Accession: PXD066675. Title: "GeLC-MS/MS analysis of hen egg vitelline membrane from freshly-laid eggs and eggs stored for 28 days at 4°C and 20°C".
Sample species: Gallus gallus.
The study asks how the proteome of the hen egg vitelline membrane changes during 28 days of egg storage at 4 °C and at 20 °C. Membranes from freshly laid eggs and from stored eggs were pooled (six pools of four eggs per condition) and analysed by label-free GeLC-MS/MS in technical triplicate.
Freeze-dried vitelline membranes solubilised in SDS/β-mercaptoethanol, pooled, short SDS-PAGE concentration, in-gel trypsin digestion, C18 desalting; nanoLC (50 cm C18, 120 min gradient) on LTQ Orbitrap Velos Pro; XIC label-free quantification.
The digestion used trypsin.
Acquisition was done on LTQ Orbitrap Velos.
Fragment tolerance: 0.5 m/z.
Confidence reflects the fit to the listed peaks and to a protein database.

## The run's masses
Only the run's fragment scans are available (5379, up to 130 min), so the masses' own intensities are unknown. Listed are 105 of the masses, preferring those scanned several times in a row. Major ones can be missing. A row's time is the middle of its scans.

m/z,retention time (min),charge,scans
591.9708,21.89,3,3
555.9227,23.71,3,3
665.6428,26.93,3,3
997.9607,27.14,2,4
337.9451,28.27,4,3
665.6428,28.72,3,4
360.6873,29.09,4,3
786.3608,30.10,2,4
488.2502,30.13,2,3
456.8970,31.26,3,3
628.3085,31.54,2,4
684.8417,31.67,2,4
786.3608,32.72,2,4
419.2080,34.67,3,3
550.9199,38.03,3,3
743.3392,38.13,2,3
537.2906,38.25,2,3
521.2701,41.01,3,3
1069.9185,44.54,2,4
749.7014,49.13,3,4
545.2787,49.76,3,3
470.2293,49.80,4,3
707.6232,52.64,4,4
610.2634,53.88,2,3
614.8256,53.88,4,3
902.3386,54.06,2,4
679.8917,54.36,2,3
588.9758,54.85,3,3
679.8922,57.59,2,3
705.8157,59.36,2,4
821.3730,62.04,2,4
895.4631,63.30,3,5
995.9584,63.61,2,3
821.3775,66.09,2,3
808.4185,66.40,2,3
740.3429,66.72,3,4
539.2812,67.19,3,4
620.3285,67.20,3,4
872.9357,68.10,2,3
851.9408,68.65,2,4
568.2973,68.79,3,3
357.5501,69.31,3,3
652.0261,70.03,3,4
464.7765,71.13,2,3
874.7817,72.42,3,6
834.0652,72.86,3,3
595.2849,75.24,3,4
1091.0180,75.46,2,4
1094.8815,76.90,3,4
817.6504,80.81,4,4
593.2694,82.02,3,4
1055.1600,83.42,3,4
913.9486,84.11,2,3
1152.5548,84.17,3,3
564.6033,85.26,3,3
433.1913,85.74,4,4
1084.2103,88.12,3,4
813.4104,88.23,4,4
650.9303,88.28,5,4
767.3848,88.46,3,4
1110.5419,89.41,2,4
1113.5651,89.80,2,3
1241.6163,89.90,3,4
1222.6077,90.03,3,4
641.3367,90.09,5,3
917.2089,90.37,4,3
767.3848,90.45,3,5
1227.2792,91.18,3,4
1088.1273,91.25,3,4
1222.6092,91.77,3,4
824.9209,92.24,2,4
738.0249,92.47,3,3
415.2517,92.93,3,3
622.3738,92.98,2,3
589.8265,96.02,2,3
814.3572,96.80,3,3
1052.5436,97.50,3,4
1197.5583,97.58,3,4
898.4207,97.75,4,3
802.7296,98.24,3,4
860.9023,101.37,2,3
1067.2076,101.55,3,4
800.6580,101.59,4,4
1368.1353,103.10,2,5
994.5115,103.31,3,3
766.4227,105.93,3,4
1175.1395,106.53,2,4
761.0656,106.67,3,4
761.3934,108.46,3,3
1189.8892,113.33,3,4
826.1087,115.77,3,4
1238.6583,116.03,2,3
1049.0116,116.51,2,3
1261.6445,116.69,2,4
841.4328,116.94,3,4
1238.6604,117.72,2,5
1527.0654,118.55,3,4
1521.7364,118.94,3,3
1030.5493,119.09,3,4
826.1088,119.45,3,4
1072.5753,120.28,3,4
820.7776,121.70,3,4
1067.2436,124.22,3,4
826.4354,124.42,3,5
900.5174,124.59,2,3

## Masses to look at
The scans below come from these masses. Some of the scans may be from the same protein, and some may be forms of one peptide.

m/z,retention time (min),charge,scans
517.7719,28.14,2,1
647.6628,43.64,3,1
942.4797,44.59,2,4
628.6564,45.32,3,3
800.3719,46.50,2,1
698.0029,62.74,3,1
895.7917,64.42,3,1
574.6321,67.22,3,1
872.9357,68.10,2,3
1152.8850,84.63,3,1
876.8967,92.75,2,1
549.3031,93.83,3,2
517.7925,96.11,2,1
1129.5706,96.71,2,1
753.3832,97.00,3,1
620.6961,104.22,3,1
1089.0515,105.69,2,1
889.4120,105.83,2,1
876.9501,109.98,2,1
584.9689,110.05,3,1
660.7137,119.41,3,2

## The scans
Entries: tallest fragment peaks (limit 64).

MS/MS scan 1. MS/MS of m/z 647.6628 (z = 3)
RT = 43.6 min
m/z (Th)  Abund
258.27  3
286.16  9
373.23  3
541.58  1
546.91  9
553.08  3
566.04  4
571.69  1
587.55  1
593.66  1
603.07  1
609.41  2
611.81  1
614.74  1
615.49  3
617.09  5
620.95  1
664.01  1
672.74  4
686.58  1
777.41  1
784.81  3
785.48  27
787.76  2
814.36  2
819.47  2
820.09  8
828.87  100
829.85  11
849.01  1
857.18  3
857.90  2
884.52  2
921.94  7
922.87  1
Proposed peptide: VE[Carbamidomethyl]SPQGLRDDTALNNVR 55%; [Carbamidomethyl]-VESPQGLRDDTALNNVR 30%
Protein: Vitelline membrane outer layer protein 1 (VMO1, P41366)
Annotation for the leading candidate: 258.27 -> a(2), 286.16 -> b(2), 373.23 -> b(3), 546.91 -> y(15)-H2O^3, 615.49 -> y(5), 672.74 -> y(12)^2, 784.81 -> y(14)^2, 819.47 -> y(15)-H2O^2, 828.87 -> y(15)^2, 921.94 -> y(16)^2

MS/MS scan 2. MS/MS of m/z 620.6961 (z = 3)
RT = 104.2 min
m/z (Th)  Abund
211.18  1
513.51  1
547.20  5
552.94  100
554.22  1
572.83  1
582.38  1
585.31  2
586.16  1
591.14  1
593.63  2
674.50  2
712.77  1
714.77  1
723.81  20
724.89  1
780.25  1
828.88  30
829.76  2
Proposed peptide: GFPLPNLAHTSLVGPVIK 60%
Protein: Bactericidal permeability-increasing protein (LOC112532681, A0A8V0YZ17), if the peptide is right
Annotation: 552.94 -> y(16)^3, 723.81 -> y(14)^2, 828.88 -> y(16)^2

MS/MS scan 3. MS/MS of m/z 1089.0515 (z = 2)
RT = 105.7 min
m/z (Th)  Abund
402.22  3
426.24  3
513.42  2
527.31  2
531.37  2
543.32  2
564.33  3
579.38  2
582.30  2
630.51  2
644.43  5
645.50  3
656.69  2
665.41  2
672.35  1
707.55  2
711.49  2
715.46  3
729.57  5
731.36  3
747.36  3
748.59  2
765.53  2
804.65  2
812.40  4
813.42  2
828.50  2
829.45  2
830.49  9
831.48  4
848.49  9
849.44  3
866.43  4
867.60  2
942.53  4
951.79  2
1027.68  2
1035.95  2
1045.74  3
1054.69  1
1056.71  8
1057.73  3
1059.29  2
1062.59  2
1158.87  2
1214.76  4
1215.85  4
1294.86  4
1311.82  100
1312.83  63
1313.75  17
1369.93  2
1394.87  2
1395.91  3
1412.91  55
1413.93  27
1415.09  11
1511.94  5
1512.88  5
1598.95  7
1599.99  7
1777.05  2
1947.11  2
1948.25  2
Proposed peptide: WASSFSVTPGTNNLALEAVGR 99%
Protein: Cochlin (COCH, O42163)
Annotation: 402.22 -> y(4), 531.37 -> y(5), 579.38 -> b(5), 644.43 -> y(6), 645.50 -> y(6) isotope, 715.46 -> y(7), 747.36 -> b(7)-H2O, 848.49 -> b(8)-H2O, 866.43 -> b(8), 867.60 -> b(8) isotope, 942.53 -> y(9), 1056.71 -> y(10), 1057.73 -> y(10) isotope, 1214.76 -> y(12), 1215.85 -> y(12) isotope, 1294.86 -> y(13)-NH3, 1311.82 -> y(13), 1312.83 -> y(13) isotope, 1394.87 -> y(14)-H2O, 1395.91 -> y(14)-NH3, 1412.91 -> y(14), 1413.93 -> y(14) isotope, 1511.94 -> y(15), 1512.88 -> y(15) isotope, 1598.95 -> y(16), 1599.99 -> y(16) isotope

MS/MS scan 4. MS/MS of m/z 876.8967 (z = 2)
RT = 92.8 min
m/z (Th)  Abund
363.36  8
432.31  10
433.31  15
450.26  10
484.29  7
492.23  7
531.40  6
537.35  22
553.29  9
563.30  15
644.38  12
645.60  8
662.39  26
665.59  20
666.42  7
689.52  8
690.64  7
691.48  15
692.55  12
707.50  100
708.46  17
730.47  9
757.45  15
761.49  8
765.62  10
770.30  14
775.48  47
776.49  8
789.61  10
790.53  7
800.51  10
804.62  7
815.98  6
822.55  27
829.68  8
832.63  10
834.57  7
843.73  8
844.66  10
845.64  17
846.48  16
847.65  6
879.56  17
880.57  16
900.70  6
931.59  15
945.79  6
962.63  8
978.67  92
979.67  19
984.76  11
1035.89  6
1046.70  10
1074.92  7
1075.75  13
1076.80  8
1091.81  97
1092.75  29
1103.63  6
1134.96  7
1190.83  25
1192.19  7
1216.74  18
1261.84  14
Proposed peptide: C[Carbamidomethyl]SDEAVLVGDGLSW[Dioxidation]GR 85%
Protein: Vitelline membrane outer layer protein 1 (VMO1, P41366)
Annotation: 363.36 -> b(3), 432.31 -> y(3)-H2O, 433.31 -> y(3)-NH3, 450.26 -> y(3), 492.23 -> b(4), 537.35 -> y(4), 563.30 -> b(5), 644.38 -> b(6)-H2O, 662.39 -> b(6), 689.52 -> y(6)-H2O, 707.50 -> y(6), 708.46 -> y(6) isotope, 757.45 -> b(7)-H2O, 775.48 -> b(7), 776.49 -> b(7) isotope, 804.62 -> y(7)-H2O, 822.55 -> y(7), 879.56 -> y(8), 931.59 -> b(9), 978.67 -> y(9), 979.67 -> y(9) isotope, 1046.70 -> b(10), 1091.81 -> y(10), 1092.75 -> y(10) isotope, 1103.63 -> b(11), 1190.83 -> y(11), 1216.74 -> b(12), 1261.84 -> y(12)

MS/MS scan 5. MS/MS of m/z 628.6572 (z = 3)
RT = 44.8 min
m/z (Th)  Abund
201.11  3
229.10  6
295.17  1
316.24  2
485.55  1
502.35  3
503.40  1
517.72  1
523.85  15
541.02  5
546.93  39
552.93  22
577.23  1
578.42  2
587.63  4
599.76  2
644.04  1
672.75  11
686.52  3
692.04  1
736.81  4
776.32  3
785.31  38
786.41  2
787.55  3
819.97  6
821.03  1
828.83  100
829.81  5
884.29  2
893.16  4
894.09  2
Proposed peptide: VESPQGLRDDTALNNVR 99%
Protein: Vitelline membrane outer layer protein 1 (VMO1, P41366)
Annotation: 201.11 -> a(2), 229.10 -> b(2), 316.24 -> b(3), 502.35 -> y(4), 523.85 -> y(14)^3, 546.93 -> y(15)-H2O^3, 552.93 -> y(15)^3, 587.63 -> y(10)^2, 672.75 -> y(12)^2, 686.52 -> y(6), 785.31 -> y(14)^2, 787.55 -> y(7), 828.83 -> y(15)^2, 893.16 -> y(16)^2

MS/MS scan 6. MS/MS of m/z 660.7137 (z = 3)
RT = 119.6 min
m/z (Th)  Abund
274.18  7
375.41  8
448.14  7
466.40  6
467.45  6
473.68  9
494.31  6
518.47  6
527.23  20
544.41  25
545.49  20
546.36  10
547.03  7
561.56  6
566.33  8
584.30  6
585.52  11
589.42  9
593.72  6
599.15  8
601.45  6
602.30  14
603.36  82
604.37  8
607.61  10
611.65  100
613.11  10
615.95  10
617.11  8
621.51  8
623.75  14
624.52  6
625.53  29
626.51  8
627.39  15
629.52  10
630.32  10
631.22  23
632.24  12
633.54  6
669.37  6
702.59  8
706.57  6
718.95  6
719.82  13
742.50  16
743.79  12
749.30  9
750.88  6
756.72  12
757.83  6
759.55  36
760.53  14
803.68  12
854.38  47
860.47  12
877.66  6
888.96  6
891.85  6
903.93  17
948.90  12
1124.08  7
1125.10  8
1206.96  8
Proposed peptide: NFLGDVIPPGITIVAQAVR 99%
Protein: Vitellogenin-1 (VTG1, P87498)
Annotation: 375.41 -> b(3), 544.41 -> y(5), 611.65 -> y(12)^2, 613.11 -> b(12)^2, 625.53 -> y(6)-H2O, 718.95 -> b(14)^2, 742.50 -> b(7)-NH3, 756.72 -> y(7), 757.83 -> y(7) isotope, 759.55 -> b(7), 760.53 -> b(7) isotope, 803.68 -> y(16)^2, 854.38 -> b(17)^2, 860.47 -> y(17)^2, 903.93 -> b(18)^2

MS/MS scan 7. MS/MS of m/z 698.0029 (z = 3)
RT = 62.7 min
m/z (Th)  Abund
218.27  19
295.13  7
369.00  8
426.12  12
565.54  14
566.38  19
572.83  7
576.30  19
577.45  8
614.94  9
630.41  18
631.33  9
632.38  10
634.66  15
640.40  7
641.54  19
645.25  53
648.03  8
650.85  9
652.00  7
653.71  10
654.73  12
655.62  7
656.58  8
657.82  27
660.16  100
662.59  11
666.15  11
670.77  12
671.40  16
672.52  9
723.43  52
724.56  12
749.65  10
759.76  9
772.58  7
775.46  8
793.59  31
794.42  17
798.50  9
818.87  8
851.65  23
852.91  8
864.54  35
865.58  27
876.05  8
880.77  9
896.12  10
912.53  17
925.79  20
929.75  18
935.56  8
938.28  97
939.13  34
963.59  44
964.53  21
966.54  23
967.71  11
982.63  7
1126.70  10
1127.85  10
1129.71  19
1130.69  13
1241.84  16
Proposed peptide: DRGETAYAVYDKFSVGDAK 99%
Protein: Tenascin (TNC, P10039)
Annotation: 218.27 -> y(2), 565.54 -> y(10)^2, 576.30 -> y(6), 577.45 -> y(6) isotope, 614.94 -> y(11)^2, 630.41 -> b(6), 631.33 -> b(6) isotope, 723.43 -> y(7), 724.56 -> y(7) isotope, 775.46 -> b(7)-H2O, 793.59 -> b(7), 794.42 -> b(7) isotope, 851.65 -> y(8), 864.54 -> b(8), 880.77 -> b(16)^2, 938.28 -> b(17)^2, 963.59 -> b(9), 964.53 -> b(9) isotope, 966.54 -> y(9), 967.71 -> y(9) isotope, 1126.70 -> b(10), 1129.71 -> y(10), 1130.69 -> y(10) isotope, 1241.84 -> b(11)

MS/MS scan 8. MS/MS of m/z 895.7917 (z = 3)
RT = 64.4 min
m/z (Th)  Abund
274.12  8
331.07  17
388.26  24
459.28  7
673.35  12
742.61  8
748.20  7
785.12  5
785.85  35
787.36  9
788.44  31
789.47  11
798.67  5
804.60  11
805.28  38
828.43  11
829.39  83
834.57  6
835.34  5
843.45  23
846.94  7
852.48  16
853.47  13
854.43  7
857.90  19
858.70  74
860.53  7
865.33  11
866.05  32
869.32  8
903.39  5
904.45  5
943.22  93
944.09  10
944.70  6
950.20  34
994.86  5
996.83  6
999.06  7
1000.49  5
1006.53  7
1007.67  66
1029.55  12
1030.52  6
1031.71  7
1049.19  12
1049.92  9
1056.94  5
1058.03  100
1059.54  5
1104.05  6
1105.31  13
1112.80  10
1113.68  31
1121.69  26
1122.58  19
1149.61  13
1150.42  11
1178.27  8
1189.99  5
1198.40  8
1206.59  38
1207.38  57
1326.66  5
Proposed peptide: IC[Carbamidomethyl]GLQTKVESPQGLRDDTALN[Deamidated]NVR 90%
Protein: Vitelline membrane outer layer protein 1 (VMO1, P41366)
Annotation: 331.07 -> b(3), 388.26 -> y(3), 673.35 -> b(6), 785.85 -> y(14)^2 or y(21)^3, 788.44 -> y(7), 789.47 -> y(7) isotope, 829.39 -> y(15)^2, 834.57 -> b(15)^2, 903.39 -> y(8), 943.22 -> y(17)^2, 1029.55 -> b(9), 1030.52 -> b(9) isotope, 1058.03 -> y(19)^2, 1112.80 -> y(20)-H2O^2, 1121.69 -> y(20)^2, 1149.61 -> b(21)^2, 1178.27 -> y(21)^2, 1206.59 -> y(22)^2 or b(22)^2, 1326.66 -> y(12)-H2O

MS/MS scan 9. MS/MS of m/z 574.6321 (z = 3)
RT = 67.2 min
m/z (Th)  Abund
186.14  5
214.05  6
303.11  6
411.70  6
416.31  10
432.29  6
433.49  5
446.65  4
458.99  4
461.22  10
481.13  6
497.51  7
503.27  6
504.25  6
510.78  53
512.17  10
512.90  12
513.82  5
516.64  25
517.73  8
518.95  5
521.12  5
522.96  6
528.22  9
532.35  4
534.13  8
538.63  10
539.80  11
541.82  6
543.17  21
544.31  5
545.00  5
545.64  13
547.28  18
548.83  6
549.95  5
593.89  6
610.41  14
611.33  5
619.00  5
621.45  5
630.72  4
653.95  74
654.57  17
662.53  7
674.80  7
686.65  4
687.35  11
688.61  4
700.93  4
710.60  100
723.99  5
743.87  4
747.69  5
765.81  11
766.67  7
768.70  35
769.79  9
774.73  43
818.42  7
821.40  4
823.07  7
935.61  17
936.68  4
Proposed peptide: SSQLSNAIVDKFEQR 99%
Protein: Complement C8 gamma chain (C8G, A0A8V1AKH4)
Annotation: 416.31 -> b(4), 432.29 -> y(3), 461.22 -> y(7)^2, 503.27 -> b(5), 510.78 -> y(13)-H2O^3, 516.64 -> y(13)^3, 545.64 -> y(14)^3, 610.41 -> y(10)^2, 653.95 -> y(11)^2, 710.60 -> y(12)^2 or b(13)^2, 774.73 -> y(13)^2 or b(14)^2

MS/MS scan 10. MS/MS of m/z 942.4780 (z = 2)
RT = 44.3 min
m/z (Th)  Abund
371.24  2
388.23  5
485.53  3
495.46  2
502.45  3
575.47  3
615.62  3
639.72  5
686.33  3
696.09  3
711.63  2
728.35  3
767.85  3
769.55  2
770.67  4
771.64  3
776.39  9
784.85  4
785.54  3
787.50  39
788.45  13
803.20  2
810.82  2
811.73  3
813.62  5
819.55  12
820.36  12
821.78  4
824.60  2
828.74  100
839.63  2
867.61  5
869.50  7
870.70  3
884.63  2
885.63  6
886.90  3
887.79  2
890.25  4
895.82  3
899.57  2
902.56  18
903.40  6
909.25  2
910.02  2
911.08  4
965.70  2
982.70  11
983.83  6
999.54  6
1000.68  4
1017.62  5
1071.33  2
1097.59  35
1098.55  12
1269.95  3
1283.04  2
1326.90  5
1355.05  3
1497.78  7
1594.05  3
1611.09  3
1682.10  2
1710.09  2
Same neutral mass as scan 5, in a different charge state and at about the same time. Recurring here: scan 5's y(4), y(6), y(7) and y(15)^2.
Proposed peptide: VESPQGLRDDTALNNVR 99%
Protein: Vitelline membrane outer layer protein 1 (VMO1, P41366)
Annotation: 371.24 -> y(3)-NH3, 388.23 -> y(3), 502.45 -> y(4), 686.33 -> y(6), 769.55 -> y(7)-H2O, 776.39 -> y(14)-H2O^2 or y(14)-NH3^2, 787.50 -> y(7), 788.45 -> y(7) isotope, 819.55 -> y(15)-H2O^2, 828.74 -> y(15)^2, 839.63 -> a(8), 867.61 -> b(8), 884.63 -> y(8)-H2O, 902.56 -> y(8), 903.40 -> y(8) isotope, 965.70 -> b(9)-NH3, 982.70 -> b(9), 983.83 -> b(9) isotope, 999.54 -> y(9)-H2O, 1000.68 -> y(9)-H2O isotope, 1017.62 -> y(9), 1097.59 -> b(10), 1098.55 -> b(10) isotope

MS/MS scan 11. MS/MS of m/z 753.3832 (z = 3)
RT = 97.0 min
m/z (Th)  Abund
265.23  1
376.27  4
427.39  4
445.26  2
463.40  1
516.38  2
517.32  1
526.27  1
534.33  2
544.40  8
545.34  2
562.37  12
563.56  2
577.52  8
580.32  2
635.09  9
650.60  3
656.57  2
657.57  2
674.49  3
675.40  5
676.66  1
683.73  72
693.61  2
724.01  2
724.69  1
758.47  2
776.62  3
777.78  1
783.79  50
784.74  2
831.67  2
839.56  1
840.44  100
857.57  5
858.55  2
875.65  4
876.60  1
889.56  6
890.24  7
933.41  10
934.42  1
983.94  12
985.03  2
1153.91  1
Proposed peptide: EYTSVITVPN[Deamidated]GGHWGKWGIR 85%
Protein: Vitelline membrane outer layer protein 1 (VMO1, P41366)
Annotation: 376.27 -> b(3)-H2O, 544.40 -> b(10)-H2O^2, 562.37 -> b(5)-H2O, 563.56 -> b(5)-H2O isotope, 577.52 -> y(10)^2, 580.32 -> b(5), 635.09 -> y(11)^2, 675.40 -> b(6)-H2O, 683.73 -> y(12)^2, 724.01 -> y(13)-H2O^2, 783.79 -> y(14)^2, 840.44 -> y(15)^2, 889.56 -> y(16)^2, 933.41 -> y(17)^2, 983.94 -> y(18)^2

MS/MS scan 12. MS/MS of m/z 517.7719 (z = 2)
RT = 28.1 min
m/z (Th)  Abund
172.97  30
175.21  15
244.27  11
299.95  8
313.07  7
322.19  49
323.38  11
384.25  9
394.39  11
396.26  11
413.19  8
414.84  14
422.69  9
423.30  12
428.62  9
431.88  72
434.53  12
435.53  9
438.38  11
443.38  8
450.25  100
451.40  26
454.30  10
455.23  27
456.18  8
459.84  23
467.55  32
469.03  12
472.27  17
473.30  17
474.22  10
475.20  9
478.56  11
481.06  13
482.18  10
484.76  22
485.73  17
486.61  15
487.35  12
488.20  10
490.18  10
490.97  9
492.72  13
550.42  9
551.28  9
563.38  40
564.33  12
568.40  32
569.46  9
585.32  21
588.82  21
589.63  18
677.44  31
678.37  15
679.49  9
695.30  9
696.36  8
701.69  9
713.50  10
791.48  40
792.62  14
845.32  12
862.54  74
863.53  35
Proposed peptide: TAANNIQFR 99%
Protein: Vitelline membrane outer layer protein 1 (VMO1, P41366)
Annotation: 175.21 -> y(1), 244.27 -> b(3), 322.19 -> y(2), 396.26 -> y(6)^2, 431.88 -> y(7)^2, 450.25 -> y(3), 451.40 -> y(3) isotope, 454.30 -> b(5)-H2O, 455.23 -> b(5)-NH3, 456.18 -> b(5)-NH3 isotope, 467.55 -> y(8)^2, 472.27 -> b(5), 563.38 -> y(4), 564.33 -> y(4) isotope, 585.32 -> b(6), 677.44 -> y(5), 678.37 -> y(5) isotope, 695.30 -> b(7)-H2O, 713.50 -> b(7), 791.48 -> y(6), 792.62 -> y(6) isotope, 862.54 -> y(7), 863.53 -> y(7) isotope

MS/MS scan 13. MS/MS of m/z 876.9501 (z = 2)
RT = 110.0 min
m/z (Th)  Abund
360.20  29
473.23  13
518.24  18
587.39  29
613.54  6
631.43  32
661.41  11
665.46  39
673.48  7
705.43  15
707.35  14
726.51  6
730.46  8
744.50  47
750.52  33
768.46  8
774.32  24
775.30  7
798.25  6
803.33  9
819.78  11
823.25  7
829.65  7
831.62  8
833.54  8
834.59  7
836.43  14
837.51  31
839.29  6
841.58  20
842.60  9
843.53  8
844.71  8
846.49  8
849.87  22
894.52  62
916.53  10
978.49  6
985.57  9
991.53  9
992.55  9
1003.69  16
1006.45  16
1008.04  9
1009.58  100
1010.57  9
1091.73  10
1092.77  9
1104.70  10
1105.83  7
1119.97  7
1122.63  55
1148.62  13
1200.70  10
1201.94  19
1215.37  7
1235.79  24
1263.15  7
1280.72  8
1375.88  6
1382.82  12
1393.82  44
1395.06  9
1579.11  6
Proposed peptide: ADIAFLIDGSYNIGQR 99%
Protein: Cochlin (COCH, O42163)
Annotation: 360.20 -> y(3), 473.23 -> y(4), 518.24 -> b(5), 587.39 -> y(5), 613.54 -> b(6)-H2O, 631.43 -> b(6), 726.51 -> b(7)-H2O, 744.50 -> b(7), 750.52 -> y(6), 837.51 -> y(7), 841.58 -> y(15)^2 or b(8)-H2O, 894.52 -> y(8), 916.53 -> b(9), 985.57 -> b(10)-H2O, 991.53 -> y(9)-H2O, 1003.69 -> b(10), 1009.58 -> y(9), 1010.57 -> y(9) isotope, 1104.70 -> y(10)-H2O, 1105.83 -> y(10)-H2O isotope, 1122.63 -> y(10), 1148.62 -> b(11)-H2O, 1235.79 -> y(11), 1280.72 -> b(12), 1375.88 -> b(13)-H2O, 1382.82 -> y(12), 1393.82 -> b(13)

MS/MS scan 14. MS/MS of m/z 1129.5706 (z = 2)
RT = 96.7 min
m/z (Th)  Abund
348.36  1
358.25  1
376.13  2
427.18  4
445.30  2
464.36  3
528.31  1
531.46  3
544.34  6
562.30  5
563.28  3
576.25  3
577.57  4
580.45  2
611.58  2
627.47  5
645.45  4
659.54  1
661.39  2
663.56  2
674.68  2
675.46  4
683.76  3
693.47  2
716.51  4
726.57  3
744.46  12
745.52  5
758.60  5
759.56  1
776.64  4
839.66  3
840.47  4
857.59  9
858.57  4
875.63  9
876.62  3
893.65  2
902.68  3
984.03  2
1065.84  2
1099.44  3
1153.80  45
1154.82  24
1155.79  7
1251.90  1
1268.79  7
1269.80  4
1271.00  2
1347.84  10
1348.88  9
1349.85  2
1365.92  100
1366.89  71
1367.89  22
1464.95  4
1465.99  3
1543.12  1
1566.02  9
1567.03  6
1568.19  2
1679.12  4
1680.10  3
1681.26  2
The same neutral mass as scan 11, in a different charge state and at about the same time. Recurring here: scan 11's b(5), y(10)^2 and y(12)^2.
Proposed peptide: EYTSVITVPN[Deamidated]GGHWGKWGIR 95%
Protein: Vitelline membrane outer layer protein 1 (VMO1, P41366)
Annotation: 464.36 -> b(4)-NH3, 531.46 -> y(4), 562.30 -> b(5)-H2O, 577.57 -> y(10)^2, 580.45 -> b(5), 659.54 -> y(5), 675.46 -> b(6)-H2O, 683.76 -> y(12)^2, 716.51 -> y(6), 776.64 -> b(7)-H2O, 875.63 -> b(8)-H2O, 893.65 -> b(8), 902.68 -> y(7), 1153.80 -> y(10), 1154.82 -> y(10) isotope, 1268.79 -> y(11), 1269.80 -> y(11) isotope, 1347.84 -> y(12)-H2O, 1348.88 -> y(12)-H2O isotope, 1365.92 -> y(12), 1366.89 -> y(12) isotope, 1464.95 -> y(13), 1465.99 -> y(13) isotope, 1566.02 -> y(14), 1567.03 -> y(14) isotope, 1679.12 -> y(15), 1680.10 -> y(15) isotope

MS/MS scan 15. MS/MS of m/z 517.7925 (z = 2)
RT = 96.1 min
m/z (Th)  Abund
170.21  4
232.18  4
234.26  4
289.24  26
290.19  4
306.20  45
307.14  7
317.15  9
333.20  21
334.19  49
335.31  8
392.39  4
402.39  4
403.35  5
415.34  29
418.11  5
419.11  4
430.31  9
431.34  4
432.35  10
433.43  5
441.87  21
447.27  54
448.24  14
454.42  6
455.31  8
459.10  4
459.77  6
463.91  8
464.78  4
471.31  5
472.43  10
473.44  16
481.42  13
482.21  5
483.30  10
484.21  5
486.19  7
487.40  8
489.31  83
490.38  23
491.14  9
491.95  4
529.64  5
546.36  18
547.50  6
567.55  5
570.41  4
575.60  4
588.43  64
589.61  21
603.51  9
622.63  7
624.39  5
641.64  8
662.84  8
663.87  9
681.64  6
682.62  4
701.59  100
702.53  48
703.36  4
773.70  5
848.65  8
Proposed peptide: WFLVGVASR 99%
Protein: Complement C8 gamma chain (C8G, A0A8V1AKH4)
Annotation: 306.20 -> a(2), 317.15 -> b(2)-NH3, 333.20 -> y(3), 334.19 -> b(2), 415.34 -> y(4)-NH3, 430.31 -> b(3)-NH3, 432.35 -> y(4), 447.27 -> b(3), 448.24 -> b(3) isotope, 471.31 -> y(5)-H2O, 489.31 -> y(5), 490.38 -> y(5) isotope, 546.36 -> b(4), 547.50 -> b(4) isotope, 570.41 -> y(6)-H2O, 588.43 -> y(6), 589.61 -> y(6) isotope, 603.51 -> b(5), 701.59 -> y(7), 848.65 -> y(8)

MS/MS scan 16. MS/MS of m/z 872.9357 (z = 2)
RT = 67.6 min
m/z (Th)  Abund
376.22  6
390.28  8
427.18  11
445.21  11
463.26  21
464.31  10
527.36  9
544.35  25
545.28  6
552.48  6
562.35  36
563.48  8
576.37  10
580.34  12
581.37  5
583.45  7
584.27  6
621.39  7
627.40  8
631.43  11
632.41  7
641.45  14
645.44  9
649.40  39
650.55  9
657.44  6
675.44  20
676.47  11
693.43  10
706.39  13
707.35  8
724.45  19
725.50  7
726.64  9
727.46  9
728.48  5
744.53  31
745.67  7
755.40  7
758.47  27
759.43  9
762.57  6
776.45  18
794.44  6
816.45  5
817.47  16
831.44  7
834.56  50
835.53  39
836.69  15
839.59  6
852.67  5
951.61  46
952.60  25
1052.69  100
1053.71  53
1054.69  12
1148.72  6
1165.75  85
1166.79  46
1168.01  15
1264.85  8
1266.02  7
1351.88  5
Relative to scan 14, the neutral mass is about 513.27 Da lighter. Shared peaks include that scan's b(5). Moved by the same mass: scan 14's y(11) to 755.40 (y(7) here), y(12) to 852.67 (y(8) here), y(13) to 951.61 (y(9) here), y(14) to 1052.69 (y(10) here), y(15) to 1165.75 (y(11) here).
Proposed peptide: EYTSVITVPNGGHWGK 99%
Protein: Vitelline membrane outer layer protein 1 (VMO1, P41366)
Annotation: 376.22 -> b(3)-H2O, 390.28 -> y(3), 463.26 -> b(4)-H2O, 527.36 -> y(4), 552.48 -> a(5), 562.35 -> b(5)-H2O, 563.48 -> b(5)-H2O isotope, 580.34 -> b(5), 581.37 -> b(5) isotope, 583.45 -> y(11)^2, 641.45 -> y(6), 675.44 -> b(6)-H2O, 676.47 -> b(6)-H2O isotope, 693.43 -> b(6), 755.40 -> y(7), 776.45 -> b(7)-H2O, 794.44 -> b(7), 852.67 -> y(8), 951.61 -> y(9), 952.60 -> y(9) isotope, 1052.69 -> y(10), 1053.71 -> y(10) isotope, 1148.72 -> y(11)-NH3, 1165.75 -> y(11), 1166.79 -> y(11) isotope, 1264.85 -> y(12), 1266.02 -> y(12) isotope, 1351.88 -> y(13)

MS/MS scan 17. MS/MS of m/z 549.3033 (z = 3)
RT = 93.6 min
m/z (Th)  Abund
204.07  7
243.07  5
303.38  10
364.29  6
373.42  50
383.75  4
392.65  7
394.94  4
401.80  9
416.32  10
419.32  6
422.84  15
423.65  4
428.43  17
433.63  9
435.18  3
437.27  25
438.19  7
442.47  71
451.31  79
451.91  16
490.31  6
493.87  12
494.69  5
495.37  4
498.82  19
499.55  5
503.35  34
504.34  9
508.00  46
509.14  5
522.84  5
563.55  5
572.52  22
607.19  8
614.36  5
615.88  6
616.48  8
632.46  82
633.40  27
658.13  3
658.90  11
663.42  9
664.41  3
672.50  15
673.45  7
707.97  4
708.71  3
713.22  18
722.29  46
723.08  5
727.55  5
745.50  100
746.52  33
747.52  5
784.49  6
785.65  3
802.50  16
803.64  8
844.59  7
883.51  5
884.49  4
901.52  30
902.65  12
Proposed peptide: LRC[Carbamidomethyl]LDGSVIESLVGK 99%
Protein: Vitelline membrane outer layer protein 1 (VMO1, P41366)
Annotation: 303.38 -> y(3), 373.42 -> y(7)^2, 401.80 -> b(7)^2, 416.32 -> y(4), 422.84 -> y(8)^2, 442.47 -> b(8)-H2O^2, 451.31 -> b(8)^2, 498.82 -> b(9)-H2O^2, 503.35 -> y(5), 504.34 -> y(5) isotope, 508.00 -> b(9)^2, 572.52 -> b(10)^2, 614.36 -> y(6)-H2O, 615.88 -> b(11)^2, 632.46 -> y(6), 633.40 -> y(6) isotope, 663.42 -> b(12)-H2O^2, 672.50 -> b(12)^2, 722.29 -> b(13)^2, 745.50 -> y(7), 746.52 -> y(7) isotope, 802.50 -> b(7), 803.64 -> b(7) isotope, 844.59 -> y(8), 883.51 -> b(8)-H2O, 901.52 -> b(8), 902.65 -> b(8) isotope

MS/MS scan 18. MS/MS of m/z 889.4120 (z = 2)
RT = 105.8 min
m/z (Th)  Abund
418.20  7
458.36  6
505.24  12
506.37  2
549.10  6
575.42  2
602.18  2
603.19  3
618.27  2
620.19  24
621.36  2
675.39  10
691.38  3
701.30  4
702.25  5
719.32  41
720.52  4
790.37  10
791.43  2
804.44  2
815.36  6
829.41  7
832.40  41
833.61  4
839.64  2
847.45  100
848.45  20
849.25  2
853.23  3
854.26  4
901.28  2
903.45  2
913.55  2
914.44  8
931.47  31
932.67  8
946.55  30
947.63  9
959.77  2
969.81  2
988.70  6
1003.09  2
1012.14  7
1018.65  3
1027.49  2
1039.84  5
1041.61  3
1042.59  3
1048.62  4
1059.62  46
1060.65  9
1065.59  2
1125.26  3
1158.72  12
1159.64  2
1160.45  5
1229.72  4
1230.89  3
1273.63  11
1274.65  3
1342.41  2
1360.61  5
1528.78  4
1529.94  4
Proposed peptide: [Carbamidomethyl]-C[Carbamidomethyl]SDEAVLVGDGLSWGR 30%; C[Carbamidomethyl]SD[Carbamidomethyl]EAVLVGDGLSWGR 25%; C[Carbamidomethyl]SDE[Carbamidomethyl]AVLVGDGLSWGR 20%
Protein: Vitelline membrane outer layer protein 1 (VMO1, P41366), if the peptide is right
Annotation for the leading candidate: 418.20 -> y(3), 505.24 -> y(4), 506.37 -> y(4) isotope, 549.10 -> b(4), 602.18 -> b(5)-H2O, 603.19 -> b(5)-NH3, 618.27 -> y(5), 620.19 -> b(5), 621.36 -> b(5) isotope, 675.39 -> y(6), 691.38 -> a(6), 701.30 -> b(6)-H2O, 702.25 -> b(6)-NH3, 719.32 -> b(6), 790.37 -> y(7), 791.43 -> y(7) isotope, 804.44 -> a(7), 815.36 -> b(7)-NH3, 829.41 -> y(8)-H2O, 832.40 -> b(7), 847.45 -> y(8), 848.45 -> y(8) isotope, 913.55 -> b(8)-H2O, 914.44 -> b(8)-NH3, 931.47 -> b(8), 946.55 -> y(9), 947.63 -> y(9) isotope, 1041.61 -> y(10)-H2O, 1042.59 -> y(10)-NH3, 1059.62 -> y(10), 1060.65 -> y(10) isotope, 1158.72 -> y(11), 1159.64 -> y(11) isotope, 1160.45 -> b(11), 1229.72 -> y(12), 1230.89 -> y(12) isotope, 1273.63 -> b(12), 1274.65 -> b(12) isotope, 1360.61 -> b(13), 1528.78 -> b(14)-H2O, 1529.94 -> b(14)-H2O isotope

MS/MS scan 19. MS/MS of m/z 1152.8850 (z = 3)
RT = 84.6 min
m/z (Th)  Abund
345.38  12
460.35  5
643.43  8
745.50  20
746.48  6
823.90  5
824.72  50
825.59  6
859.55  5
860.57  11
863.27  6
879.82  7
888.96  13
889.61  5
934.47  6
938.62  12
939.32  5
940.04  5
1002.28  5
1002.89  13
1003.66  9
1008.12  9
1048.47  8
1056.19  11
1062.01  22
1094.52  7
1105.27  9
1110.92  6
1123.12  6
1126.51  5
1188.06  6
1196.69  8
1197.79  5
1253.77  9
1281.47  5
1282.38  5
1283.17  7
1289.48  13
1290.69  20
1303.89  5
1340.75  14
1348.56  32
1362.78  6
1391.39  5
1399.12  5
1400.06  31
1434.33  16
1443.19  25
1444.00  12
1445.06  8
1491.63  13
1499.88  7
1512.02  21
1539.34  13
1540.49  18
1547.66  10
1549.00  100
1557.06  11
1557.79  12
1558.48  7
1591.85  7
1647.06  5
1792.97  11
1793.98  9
Proposed peptide: QFC[Carbamidomethyl]HSGYANGFALKVEPSQFGRDDTALN[Deamidated]GIR 98%
Protein: Vitelline membrane outer layer protein 1 (VMO1, P41366)
Annotation: 345.38 -> y(3), 460.35 -> y(4), 643.43 -> b(5)-NH3, 745.50 -> y(7), 746.48 -> y(7) isotope, 824.72 -> y(15)^2, 860.57 -> y(8), 888.96 -> y(16)^2, 934.47 -> b(8)-NH3, 938.62 -> y(17)^2, 1002.89 -> y(18)^2, 1008.12 -> y(28)^3, 1048.47 -> b(9)-NH3, 1196.69 -> y(22)^2, 1253.77 -> y(23)^2, 1289.48 -> y(24)^2, 1340.75 -> b(12), 1348.56 -> b(24)-NH3^2, 1557.06 -> b(28)^2, 1792.97 -> b(16)-NH3, 1793.98 -> b(16)-NH3 isotope

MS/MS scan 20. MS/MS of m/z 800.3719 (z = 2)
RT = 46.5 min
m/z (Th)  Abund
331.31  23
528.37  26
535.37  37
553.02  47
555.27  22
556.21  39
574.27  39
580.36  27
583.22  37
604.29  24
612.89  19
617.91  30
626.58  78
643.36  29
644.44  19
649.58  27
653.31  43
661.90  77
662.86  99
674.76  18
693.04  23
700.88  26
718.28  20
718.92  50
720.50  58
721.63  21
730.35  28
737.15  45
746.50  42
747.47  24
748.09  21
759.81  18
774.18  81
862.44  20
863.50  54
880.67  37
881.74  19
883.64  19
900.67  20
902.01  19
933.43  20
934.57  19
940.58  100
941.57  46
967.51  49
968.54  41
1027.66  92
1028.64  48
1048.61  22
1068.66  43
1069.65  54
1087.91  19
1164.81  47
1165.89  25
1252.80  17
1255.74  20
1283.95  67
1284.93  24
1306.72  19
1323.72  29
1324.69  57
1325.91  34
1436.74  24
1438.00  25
Proposed peptide: QFC[Carbamidomethyl]HSGYANGFALK 99%
Protein: Vitelline membrane outer layer protein 1 (VMO1, P41366)
Annotation: 331.31 -> y(3), 535.37 -> y(5), 555.27 -> b(4)-H2O, 556.21 -> b(4)-NH3, 583.22 -> y(11)^2, 643.36 -> b(5)-NH3, 649.58 -> y(6), 662.86 -> y(12)^2, 720.50 -> y(7), 721.63 -> y(7) isotope, 862.44 -> b(7)-H2O, 883.64 -> y(8), 933.43 -> b(8)-H2O, 940.58 -> y(9), 941.57 -> y(9) isotope, 1027.66 -> y(10), 1028.64 -> y(10) isotope, 1164.81 -> y(11), 1165.89 -> y(11) isotope, 1306.72 -> y(12)-H2O, 1324.69 -> y(12), 1436.74 -> b(13)-NH3

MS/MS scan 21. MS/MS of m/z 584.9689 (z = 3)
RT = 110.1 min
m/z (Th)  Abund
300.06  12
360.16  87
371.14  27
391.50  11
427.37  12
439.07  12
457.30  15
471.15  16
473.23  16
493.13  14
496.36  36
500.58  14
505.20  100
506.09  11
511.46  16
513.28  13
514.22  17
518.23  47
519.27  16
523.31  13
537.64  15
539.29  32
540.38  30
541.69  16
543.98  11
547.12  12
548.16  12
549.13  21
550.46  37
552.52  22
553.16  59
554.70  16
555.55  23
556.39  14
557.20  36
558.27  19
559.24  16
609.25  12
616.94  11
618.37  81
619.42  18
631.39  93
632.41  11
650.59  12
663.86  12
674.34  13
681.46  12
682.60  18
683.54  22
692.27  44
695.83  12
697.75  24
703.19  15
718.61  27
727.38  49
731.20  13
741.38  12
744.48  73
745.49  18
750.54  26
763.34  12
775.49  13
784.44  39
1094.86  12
Same neutral mass as scan 13, at another charge and at about the same time. Recurring here: scan 13's b(5), b(6), b(7), y(3), y(4) and y(6).
Proposed peptide: ADIAFLIDGSYNIGQR 99%
Protein: Cochlin (COCH, O42163)
Annotation: 360.16 -> y(3), 371.14 -> b(4), 473.23 -> y(4), 505.20 -> y(9)^2, 518.23 -> b(5), 519.27 -> b(5) isotope, 618.37 -> y(11)^2, 631.39 -> b(6), 632.41 -> b(6) isotope, 692.27 -> y(12)^2, 727.38 -> y(13)^2, 744.48 -> b(7), 745.49 -> b(7) isotope, 750.54 -> y(6)

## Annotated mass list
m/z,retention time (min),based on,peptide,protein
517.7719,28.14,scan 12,TAANNIQFR,VMO1
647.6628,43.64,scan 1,VE[Carbamidomethyl]SPQGLRDDTALNNVR (site uncertain),VMO1
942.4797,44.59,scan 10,VESPQGLRDDTALNNVR,VMO1
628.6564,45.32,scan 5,VESPQGLRDDTALNNVR,VMO1
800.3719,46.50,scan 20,QFC[Carbamidomethyl]HSGYANGFALK,VMO1
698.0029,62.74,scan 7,DRGETAYAVYDKFSVGDAK,TNC
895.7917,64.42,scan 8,IC[Carbamidomethyl]GLQTKVESPQGLRDDTALN[Deamidated]NVR,VMO1
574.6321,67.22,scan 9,SSQLSNAIVDKFEQR,C8G
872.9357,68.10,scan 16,EYTSVITVPNGGHWGK,VMO1
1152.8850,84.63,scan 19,QFC[Carbamidomethyl]HSGYANGFALKVEPSQFGRDDTALN[Deamidated]GIR,VMO1
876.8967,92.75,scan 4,C[Carbamidomethyl]SDEAVLVGDGLSW[Dioxidation]GR,VMO1
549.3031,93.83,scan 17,LRC[Carbamidomethyl]LDGSVIESLVGK,VMO1
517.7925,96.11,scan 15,WFLVGVASR,C8G
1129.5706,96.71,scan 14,EYTSVITVPN[Deamidated]GGHWGKWGIR,VMO1
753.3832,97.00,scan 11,EYTSVITVPN[Deamidated]GGHWGKWGIR,VMO1
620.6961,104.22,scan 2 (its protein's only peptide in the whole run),GFPLPNLAHTSLVGPVIK (uncertain),"Bactericidal permeability-increasing protein (A0A8V0YZ17), if the peptide is right (rests on one peptide)"
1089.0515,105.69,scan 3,WASSFSVTPGTNNLALEAVGR,COCH
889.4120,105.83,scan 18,[Carbamidomethyl]-C[Carbamidomethyl]SDEAVLVGDGLSWGR (only a guess),"VMO1, if the peptide is right"
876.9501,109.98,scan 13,ADIAFLIDGSYNIGQR,COCH
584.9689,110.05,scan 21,ADIAFLIDGSYNIGQR,COCH
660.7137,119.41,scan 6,NFLGDVIPPGITIVAQAVR,VTG1

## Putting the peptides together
- Scans 1, 4, 5, 8, 10, 11, 12, 14, 16, 17, 19 and 20: 9 peptides of Vitelline membrane outer layer protein 1 (VMO1, P41366). These scans cover residues 24-89, 121-145 and 155-178 of its 183 residues. Scan 18 may belong here too.
- Scans 3, 13 and 21: 2 peptides of Cochlin (COCH, O42163). These scans cover residues 113-133 and 161-176 of its 547 residues.
- Scans 9 and 15: 2 peptides of Complement C8 gamma chain (C8G, A0A8V1AKH4). These scans cover residues 138-146 and 242-256 of its 290 residues.